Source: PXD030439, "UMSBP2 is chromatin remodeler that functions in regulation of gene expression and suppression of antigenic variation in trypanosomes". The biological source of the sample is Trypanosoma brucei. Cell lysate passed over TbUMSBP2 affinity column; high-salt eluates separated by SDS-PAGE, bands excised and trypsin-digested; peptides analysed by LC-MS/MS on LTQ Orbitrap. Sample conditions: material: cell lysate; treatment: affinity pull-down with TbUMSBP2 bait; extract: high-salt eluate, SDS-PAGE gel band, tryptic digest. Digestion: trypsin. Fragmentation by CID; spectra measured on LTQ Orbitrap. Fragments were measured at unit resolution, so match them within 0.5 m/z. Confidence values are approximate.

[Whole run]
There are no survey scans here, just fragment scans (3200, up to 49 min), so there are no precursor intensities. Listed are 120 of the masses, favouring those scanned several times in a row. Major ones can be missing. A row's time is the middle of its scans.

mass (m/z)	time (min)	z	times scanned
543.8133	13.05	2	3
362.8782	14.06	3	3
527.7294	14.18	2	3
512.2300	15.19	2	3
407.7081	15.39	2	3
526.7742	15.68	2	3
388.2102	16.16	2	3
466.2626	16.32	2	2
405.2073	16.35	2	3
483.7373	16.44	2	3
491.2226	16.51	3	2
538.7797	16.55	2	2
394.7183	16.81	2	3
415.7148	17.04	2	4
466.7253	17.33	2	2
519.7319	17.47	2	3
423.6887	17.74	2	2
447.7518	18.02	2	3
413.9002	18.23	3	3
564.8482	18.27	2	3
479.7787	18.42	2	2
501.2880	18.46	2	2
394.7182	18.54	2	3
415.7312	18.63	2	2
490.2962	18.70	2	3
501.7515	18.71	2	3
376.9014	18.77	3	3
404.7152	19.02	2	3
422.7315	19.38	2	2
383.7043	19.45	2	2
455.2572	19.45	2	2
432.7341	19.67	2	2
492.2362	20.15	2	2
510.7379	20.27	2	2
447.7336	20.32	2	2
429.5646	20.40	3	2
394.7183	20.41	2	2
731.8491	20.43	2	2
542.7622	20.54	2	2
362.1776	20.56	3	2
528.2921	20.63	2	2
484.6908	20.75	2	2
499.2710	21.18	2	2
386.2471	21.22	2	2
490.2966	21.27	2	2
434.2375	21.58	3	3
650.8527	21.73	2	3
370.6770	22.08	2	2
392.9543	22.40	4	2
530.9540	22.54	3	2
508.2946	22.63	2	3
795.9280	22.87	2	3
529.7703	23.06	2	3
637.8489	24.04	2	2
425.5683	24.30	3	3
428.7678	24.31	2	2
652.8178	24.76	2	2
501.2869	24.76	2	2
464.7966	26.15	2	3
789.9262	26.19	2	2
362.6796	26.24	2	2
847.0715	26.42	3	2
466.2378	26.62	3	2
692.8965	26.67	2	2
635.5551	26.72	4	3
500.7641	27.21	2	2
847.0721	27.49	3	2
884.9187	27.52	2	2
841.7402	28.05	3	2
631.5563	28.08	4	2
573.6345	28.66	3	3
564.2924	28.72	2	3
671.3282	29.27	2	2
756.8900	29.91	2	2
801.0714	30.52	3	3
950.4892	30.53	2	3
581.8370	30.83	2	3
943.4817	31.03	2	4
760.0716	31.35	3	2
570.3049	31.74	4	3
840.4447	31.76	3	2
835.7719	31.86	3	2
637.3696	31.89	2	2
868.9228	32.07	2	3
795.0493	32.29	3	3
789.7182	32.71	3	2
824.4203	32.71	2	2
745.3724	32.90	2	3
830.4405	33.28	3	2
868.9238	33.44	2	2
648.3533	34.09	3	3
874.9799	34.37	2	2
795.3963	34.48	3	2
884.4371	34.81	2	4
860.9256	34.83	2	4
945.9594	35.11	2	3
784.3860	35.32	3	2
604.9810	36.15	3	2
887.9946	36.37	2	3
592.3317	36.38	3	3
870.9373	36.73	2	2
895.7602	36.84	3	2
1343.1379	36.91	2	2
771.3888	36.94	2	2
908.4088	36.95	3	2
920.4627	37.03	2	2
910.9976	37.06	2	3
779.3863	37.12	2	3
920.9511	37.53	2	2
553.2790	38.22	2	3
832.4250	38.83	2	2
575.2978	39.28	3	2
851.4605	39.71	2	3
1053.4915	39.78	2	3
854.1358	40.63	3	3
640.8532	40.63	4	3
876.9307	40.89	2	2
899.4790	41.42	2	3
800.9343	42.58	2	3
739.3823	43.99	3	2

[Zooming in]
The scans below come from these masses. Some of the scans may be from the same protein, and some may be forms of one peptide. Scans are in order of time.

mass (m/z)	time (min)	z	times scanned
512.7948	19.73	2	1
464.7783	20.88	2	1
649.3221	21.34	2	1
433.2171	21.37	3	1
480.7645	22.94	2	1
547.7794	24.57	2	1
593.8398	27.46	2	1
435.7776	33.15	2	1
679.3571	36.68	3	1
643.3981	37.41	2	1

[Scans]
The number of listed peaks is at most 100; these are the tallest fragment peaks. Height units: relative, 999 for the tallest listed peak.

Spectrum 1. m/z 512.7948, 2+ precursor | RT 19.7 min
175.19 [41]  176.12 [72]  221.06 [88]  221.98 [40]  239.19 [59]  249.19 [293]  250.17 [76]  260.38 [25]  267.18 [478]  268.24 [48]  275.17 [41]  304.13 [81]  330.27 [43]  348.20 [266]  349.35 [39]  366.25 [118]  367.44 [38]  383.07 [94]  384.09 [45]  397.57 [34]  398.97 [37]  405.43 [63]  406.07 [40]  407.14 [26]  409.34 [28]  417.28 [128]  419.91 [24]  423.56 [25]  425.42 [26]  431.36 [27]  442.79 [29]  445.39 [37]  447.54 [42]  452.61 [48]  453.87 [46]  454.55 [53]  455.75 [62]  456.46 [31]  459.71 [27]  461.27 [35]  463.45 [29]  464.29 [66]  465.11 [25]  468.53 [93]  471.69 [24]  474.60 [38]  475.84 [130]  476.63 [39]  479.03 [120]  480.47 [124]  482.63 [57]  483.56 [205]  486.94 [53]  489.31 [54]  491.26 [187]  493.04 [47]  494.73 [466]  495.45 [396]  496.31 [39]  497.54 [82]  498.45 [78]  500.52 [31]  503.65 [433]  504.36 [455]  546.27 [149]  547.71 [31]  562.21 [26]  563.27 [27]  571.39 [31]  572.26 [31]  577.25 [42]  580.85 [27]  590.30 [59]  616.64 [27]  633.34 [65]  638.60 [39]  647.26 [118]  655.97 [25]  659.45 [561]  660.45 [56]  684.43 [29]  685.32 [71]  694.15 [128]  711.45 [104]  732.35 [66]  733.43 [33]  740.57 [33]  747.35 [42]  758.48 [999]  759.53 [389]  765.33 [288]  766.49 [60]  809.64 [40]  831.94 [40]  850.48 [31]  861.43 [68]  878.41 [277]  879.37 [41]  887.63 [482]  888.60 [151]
Putative peptide: HEVITNAIK - 99%
Source protein: Nucleosome assembly protein (TB927.1.2210, Q4GZ00)
Labelled peaks:
546.27 y5+
659.45 y6+
758.48 y7+
887.63 y8+
267.18 b2+
366.25 b3+
479.03 b4+
694.15 b6+
765.33 b7+
878.41 b8+
249.19 b2-H2O+
348.20 b3-H2O+
461.27 b4-H2O+
747.35 b7-H2O+
861.43 b8-NH3+
503.65 precursor-H2O++
367.44 b3+ iso1
660.45 y6+ iso1
759.53 y7+ iso1
766.49 b7+ iso1
879.37 b8+ iso1
888.60 y8+ iso1

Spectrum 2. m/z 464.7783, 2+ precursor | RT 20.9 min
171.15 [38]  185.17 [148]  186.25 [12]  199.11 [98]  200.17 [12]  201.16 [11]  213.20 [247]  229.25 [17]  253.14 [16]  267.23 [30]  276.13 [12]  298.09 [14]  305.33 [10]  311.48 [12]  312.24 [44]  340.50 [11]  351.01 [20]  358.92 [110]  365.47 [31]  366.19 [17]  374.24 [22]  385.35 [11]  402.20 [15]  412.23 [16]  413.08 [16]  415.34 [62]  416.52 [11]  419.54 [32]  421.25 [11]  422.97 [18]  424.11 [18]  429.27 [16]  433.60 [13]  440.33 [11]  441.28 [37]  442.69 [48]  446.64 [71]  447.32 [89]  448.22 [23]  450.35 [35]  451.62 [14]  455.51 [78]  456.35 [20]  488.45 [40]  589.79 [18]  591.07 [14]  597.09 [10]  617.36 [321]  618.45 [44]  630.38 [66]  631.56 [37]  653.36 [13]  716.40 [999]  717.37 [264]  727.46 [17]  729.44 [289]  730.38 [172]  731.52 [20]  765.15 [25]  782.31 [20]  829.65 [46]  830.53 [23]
Putative peptide: VLVENNIK - 99%
Source protein: Nucleosome assembly protein (TB927.1.2210, Q4GZ00)
Labelled peaks:
374.24 y3+
488.45 y4+
617.36 y5+
716.40 y6+
358.92 y6++
829.65 y7+
415.34 y7++
213.20 b2+
312.24 b3+
441.28 b4+
185.17 a2+
618.45 y5+ iso1
717.37 y6+ iso1
830.53 y7+ iso1

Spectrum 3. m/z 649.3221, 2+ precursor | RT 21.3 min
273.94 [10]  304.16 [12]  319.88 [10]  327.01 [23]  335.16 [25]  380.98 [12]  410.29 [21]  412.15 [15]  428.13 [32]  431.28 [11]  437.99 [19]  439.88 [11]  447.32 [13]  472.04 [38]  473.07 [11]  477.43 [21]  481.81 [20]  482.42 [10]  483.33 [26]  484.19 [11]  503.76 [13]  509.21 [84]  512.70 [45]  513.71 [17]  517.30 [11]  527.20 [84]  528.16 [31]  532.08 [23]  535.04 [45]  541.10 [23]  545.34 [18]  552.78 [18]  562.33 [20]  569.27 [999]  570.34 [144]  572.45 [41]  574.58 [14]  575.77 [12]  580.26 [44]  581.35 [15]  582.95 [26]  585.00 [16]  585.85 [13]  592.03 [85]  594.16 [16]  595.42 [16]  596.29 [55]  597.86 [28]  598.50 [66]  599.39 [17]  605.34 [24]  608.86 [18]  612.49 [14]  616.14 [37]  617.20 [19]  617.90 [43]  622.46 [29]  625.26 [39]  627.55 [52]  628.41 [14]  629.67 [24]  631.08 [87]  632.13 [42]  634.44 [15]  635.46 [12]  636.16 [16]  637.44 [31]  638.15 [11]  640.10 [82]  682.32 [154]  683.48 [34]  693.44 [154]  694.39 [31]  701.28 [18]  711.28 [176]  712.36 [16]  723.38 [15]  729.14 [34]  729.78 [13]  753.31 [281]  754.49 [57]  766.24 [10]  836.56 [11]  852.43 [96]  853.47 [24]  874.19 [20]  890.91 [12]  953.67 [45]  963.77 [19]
Putative peptide: DGTATVAIPHC[+57.0215]R - 99%
Source protein: Acid phosphatase, putative (Tb10.6k15.3720, Q38AR1)
Labelled peaks:
335.16 y2+
472.04 y3+
569.27 y4+
682.32 y5+
753.31 y6+
852.43 y7+
592.03 y11++
428.13 b5-H2O+
527.20 b6-H2O+
711.28 b8-H2O+
640.10 precursor-H2O++
473.07 y3+ iso1
528.16 b6-H2O+ iso1
570.34 y4+ iso1
683.48 y5+ iso1
712.36 b8-H2O+ iso1
754.49 y6+ iso1
853.47 y7+ iso1

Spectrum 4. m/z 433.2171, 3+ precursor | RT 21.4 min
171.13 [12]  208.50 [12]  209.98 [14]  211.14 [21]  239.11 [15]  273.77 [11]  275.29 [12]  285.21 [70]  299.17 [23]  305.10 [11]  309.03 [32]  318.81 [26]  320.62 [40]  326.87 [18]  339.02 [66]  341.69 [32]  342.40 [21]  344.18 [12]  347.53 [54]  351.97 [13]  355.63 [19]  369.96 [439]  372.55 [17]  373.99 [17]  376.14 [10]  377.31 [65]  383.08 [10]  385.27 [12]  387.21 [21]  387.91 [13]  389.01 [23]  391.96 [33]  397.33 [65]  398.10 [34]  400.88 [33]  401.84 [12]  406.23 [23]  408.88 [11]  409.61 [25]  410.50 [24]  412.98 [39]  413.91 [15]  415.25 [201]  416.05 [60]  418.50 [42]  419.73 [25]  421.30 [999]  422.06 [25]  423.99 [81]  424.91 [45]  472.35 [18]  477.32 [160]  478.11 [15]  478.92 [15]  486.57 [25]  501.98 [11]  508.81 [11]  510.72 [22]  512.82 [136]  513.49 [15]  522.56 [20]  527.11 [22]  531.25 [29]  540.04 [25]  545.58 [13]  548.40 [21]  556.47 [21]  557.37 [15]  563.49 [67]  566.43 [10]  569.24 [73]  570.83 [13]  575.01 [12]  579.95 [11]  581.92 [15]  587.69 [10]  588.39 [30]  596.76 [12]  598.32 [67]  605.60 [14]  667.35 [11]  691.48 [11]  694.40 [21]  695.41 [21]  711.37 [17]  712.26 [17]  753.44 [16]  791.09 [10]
Putative peptide: DGTATVAIPHC[+57.0215]R - 99%
Source protein: Acid phosphatase, putative (Tb10.6k15.3720, Q38AR1)
Labelled peaks:
569.24 y4+
377.31 y6++
477.32 y8++
512.82 y9++
563.49 y10++
369.96 y10-H2O+++

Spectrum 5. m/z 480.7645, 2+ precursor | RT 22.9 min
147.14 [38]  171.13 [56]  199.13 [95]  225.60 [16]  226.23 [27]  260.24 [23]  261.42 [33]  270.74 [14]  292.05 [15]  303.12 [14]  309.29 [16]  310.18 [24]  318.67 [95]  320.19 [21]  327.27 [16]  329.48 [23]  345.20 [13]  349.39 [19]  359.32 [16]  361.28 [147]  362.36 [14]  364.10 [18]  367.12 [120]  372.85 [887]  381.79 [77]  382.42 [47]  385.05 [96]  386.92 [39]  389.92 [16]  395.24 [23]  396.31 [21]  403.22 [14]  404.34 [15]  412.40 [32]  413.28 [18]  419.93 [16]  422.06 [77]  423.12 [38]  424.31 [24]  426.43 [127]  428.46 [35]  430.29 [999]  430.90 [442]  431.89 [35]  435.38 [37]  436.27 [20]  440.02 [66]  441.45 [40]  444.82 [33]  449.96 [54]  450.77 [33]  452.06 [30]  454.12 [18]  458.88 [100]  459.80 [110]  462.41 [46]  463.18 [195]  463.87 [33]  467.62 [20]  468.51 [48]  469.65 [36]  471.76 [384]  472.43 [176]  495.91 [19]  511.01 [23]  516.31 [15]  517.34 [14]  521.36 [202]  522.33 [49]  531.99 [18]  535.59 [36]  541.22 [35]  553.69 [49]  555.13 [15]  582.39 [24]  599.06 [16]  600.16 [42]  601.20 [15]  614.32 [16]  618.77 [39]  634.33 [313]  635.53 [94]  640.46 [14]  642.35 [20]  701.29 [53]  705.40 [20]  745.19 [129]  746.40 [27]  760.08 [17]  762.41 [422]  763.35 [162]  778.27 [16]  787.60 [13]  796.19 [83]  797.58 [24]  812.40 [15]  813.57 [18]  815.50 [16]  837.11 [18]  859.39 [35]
Putative peptide: TPQLC[+57.0215]TLK - 99%
Source protein: Acid phosphatase, putative (Tb10.6k15.3720, Q38AR1)
Labelled peaks:
147.14 y1+
260.24 y2+
361.28 y3+
521.36 y4+
634.33 y5+
762.41 y6+
859.39 y7+
430.29 y7++
199.13 b2+
701.29 b6+
372.85 y6-H2O++
310.18 b3-NH3+
171.13 a2+
471.76 precursor-H2O++
362.36 y3+ iso1
522.33 y4+ iso1
635.53 y5+ iso1
763.35 y6+ iso1

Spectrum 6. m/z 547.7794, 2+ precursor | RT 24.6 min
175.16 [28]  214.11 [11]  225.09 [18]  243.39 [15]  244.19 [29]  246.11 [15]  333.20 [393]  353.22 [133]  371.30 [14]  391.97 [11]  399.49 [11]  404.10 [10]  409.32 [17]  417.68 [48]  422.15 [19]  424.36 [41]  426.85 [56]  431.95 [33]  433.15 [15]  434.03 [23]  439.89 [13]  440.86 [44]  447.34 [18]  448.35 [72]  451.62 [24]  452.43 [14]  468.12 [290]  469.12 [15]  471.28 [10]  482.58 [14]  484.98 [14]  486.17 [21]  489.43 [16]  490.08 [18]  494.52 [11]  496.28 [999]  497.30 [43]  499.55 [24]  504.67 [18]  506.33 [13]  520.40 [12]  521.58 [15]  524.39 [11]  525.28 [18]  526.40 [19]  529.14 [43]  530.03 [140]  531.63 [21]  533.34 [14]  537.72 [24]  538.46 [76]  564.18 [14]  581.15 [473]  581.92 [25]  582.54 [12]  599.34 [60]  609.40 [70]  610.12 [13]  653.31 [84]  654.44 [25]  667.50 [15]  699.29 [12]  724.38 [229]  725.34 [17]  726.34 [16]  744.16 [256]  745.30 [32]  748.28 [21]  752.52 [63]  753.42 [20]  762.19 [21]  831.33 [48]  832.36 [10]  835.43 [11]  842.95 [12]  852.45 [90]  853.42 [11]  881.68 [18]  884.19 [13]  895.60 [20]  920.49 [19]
Putative peptide: ELQDIYSAR - 99%
Source protein: Acid phosphatase, putative (Tb10.6k15.3720, Q38AR1)
Labelled peaks:
175.16 y1+
333.20 y3+
496.28 y4+
609.40 y5+
724.38 y6+
852.45 y7+
426.85 y7++
486.17 b4+
599.34 b5+
353.22 b3-H2O+
468.12 b4-H2O+
831.33 b7-H2O+
469.12 b4-H2O+ iso1
497.30 y4+ iso1
725.34 y6+ iso1
853.42 y7+ iso1

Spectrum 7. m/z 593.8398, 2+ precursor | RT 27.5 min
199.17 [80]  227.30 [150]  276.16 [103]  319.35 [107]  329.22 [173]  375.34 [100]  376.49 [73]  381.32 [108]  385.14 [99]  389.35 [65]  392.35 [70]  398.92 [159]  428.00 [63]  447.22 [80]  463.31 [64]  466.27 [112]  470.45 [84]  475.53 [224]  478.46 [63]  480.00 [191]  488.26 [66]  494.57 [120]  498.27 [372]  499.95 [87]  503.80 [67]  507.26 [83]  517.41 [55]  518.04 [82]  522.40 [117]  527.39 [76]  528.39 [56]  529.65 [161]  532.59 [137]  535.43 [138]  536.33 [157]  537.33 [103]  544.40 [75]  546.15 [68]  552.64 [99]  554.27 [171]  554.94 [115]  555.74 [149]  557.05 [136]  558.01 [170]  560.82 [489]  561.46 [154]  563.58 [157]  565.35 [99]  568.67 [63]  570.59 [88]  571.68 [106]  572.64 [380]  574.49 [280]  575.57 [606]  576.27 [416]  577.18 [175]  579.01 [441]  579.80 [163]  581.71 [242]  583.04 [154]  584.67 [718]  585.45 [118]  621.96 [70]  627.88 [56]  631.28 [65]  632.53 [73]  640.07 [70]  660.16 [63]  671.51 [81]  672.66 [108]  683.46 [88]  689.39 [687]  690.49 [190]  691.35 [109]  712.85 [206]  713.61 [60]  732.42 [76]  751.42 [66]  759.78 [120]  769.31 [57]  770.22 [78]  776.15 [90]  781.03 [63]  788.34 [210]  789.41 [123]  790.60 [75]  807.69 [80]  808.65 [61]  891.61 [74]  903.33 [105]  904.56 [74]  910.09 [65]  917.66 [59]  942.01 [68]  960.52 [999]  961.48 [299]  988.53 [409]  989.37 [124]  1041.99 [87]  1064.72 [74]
Putative peptide: IIGDVVDVGATK - 95%
Source protein: PH domain-containing protein (Tb03.48O8.360, Q582W2)
Labelled peaks:
319.35 y3+
689.39 y7+
788.34 y8+
903.33 y9+
960.52 y10+
227.30 b2+
498.27 b5+
381.32 b4-H2O+
199.17 a2+
584.67 precursor-H2O++
690.49 y7+ iso1
789.41 y8+ iso1
961.48 y10+ iso1

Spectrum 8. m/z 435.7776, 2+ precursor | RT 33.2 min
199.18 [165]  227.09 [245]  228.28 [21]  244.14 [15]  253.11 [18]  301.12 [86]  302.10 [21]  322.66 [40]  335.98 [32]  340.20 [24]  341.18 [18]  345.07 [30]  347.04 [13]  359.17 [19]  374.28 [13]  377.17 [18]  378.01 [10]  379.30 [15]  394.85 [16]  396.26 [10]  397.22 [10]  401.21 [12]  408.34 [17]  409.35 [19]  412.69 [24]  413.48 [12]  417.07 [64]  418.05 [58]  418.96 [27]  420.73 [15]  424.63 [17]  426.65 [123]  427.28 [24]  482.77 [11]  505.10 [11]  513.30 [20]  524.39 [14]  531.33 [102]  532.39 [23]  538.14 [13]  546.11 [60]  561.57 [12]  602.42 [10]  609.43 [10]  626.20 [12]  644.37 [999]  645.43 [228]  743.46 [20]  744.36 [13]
Putative peptide: LILWTPK - 85%; alternatively none of these - 15%
Source protein: Acid phosphatase, putative (Tb10.6k15.3720, Q38AR1)
Labelled peaks:
345.07 y3+
531.33 y4+
644.37 y5+
322.66 y5++
227.09 b2+
340.20 b3+
199.18 a2+
426.65 precursor-H2O++
532.39 y4+ iso1
645.43 y5+ iso1

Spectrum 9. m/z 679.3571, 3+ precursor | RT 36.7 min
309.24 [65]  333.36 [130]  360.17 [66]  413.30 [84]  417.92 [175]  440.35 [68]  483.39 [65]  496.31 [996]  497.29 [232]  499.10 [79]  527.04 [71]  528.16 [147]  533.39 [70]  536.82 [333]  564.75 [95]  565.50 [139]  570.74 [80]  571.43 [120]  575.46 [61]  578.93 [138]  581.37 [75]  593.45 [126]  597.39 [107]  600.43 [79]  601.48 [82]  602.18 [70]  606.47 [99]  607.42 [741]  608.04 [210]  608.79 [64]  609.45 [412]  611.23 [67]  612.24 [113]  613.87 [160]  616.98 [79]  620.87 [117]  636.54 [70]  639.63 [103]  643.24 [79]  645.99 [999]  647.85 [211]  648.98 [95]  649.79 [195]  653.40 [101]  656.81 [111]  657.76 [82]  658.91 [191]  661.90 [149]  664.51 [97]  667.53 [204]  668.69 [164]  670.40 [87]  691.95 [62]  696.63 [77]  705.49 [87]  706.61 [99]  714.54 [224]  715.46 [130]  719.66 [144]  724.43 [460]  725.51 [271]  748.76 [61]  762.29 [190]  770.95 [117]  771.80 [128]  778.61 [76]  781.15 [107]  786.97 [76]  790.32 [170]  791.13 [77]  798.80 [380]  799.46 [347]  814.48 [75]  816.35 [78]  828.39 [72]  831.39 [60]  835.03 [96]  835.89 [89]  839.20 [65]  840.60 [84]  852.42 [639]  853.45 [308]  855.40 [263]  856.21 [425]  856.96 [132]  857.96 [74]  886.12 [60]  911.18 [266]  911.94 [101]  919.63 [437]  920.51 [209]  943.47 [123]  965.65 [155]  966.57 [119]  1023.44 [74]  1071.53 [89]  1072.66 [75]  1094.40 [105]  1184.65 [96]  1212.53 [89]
Compared with scan 6, this peptide measures about 941.51 Da heavier. Shared peaks include scan 6's y3+, y4+, y5+, y6+ and y7+.
Putative peptide: TPQLC[+57.0215]TLKELQDIYSAR - 99%
Source protein: Acid phosphatase, putative (Tb10.6k15.3720, Q38AR1)
Labelled peaks:
333.36 y3+
496.31 y4+
609.45 y5+
724.43 y6+
852.42 y7+
965.65 y8+
483.39 y8++
1094.40 y9+
612.24 y10++
798.80 y13++
855.40 y14++
919.63 y15++
645.99 y16+++
440.35 b4+
600.43 b5+
814.48 b7+
1071.53 b9+
1184.65 b10+
656.81 b11++
714.54 b12++
770.95 b13++
309.24 b3-H2O+
497.29 y4+ iso1
725.51 y6+ iso1
853.45 y7+ iso1
966.57 y8+ iso1
1072.66 b9+ iso1

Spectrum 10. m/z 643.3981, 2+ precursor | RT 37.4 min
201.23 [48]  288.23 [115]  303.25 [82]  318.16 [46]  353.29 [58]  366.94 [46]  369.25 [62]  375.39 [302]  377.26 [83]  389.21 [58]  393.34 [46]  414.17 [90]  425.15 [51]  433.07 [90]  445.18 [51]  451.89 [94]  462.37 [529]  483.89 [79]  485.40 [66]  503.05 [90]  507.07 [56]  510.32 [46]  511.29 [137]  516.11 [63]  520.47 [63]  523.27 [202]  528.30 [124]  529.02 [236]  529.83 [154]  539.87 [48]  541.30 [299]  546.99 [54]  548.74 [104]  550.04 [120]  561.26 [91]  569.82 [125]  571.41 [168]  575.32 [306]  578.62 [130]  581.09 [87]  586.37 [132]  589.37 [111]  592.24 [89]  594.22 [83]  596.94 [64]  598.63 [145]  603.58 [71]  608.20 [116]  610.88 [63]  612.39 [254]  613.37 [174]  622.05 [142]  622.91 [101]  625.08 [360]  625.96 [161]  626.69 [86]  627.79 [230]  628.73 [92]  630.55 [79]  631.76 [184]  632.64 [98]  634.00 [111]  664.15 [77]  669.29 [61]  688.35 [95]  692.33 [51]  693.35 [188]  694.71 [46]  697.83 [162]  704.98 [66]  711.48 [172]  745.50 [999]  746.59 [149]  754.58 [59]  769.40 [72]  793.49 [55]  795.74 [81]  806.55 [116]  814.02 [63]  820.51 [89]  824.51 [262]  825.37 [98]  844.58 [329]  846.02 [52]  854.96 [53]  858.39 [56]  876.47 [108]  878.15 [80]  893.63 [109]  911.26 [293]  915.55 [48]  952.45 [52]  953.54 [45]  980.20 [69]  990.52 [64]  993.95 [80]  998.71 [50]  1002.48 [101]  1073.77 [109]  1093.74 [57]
Putative peptide: VLASAVGIISSIR - 99%
Source protein: PH domain-containing protein (Tb03.48O8.360, Q582W2)
Labelled peaks:
288.23 y2+
375.39 y3+
462.37 y4+
575.32 y5+
688.35 y6+
745.50 y7+
844.58 y8+
915.55 y9+
1002.48 y10+
1073.77 y11+
541.30 b6+
711.48 b8+
824.51 b9+
998.71 b11+
445.18 y4-NH3+
353.29 b4-H2O+
523.27 b6-H2O+
806.55 b9-H2O+
893.63 b10-H2O+
1093.74 b12-H2O+
746.59 y7+ iso1
825.37 b9+ iso1

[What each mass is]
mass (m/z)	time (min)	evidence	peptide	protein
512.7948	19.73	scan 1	HEVITNAIK	Nucleosome assembly protein (Q4GZ00)
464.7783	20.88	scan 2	VLVENNIK	Nucleosome assembly protein (Q4GZ00)
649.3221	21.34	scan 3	DGTATVAIPHC[+57.0215]R	Acid phosphatase, putative (Q38AR1)
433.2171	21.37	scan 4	DGTATVAIPHC[+57.0215]R	Acid phosphatase, putative (Q38AR1)
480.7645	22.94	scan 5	TPQLC[+57.0215]TLK	Acid phosphatase, putative (Q38AR1)
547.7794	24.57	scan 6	ELQDIYSAR	Acid phosphatase, putative (Q38AR1)
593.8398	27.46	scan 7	IIGDVVDVGATK	Tb03.48O8.360
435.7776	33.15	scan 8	LILWTPK	Acid phosphatase, putative (Q38AR1)
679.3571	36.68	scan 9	TPQLC[+57.0215]TLKELQDIYSAR	Acid phosphatase, putative (Q38AR1)
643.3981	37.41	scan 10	VLASAVGIISSIR	Tb03.48O8.360

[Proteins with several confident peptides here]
- Scans 1 and 2: 2 peptides of Nucleosome assembly protein (TB927.1.2210, Q4GZ00). These scans cover residues 33-40 and 49-57 of its 318 residues.
- Scans 3, 4, 5, 6, 8 and 9: 5 peptides of Acid phosphatase, putative (Tb10.6k15.3720, Q38AR1). These scans cover residues 375-410 of its 435 residues.
- Scans 7 and 10: 2 peptides of PH domain-containing protein (Tb03.48O8.360, Q582W2). These scans cover residues 111-122 and 266-278 of its 963 residues.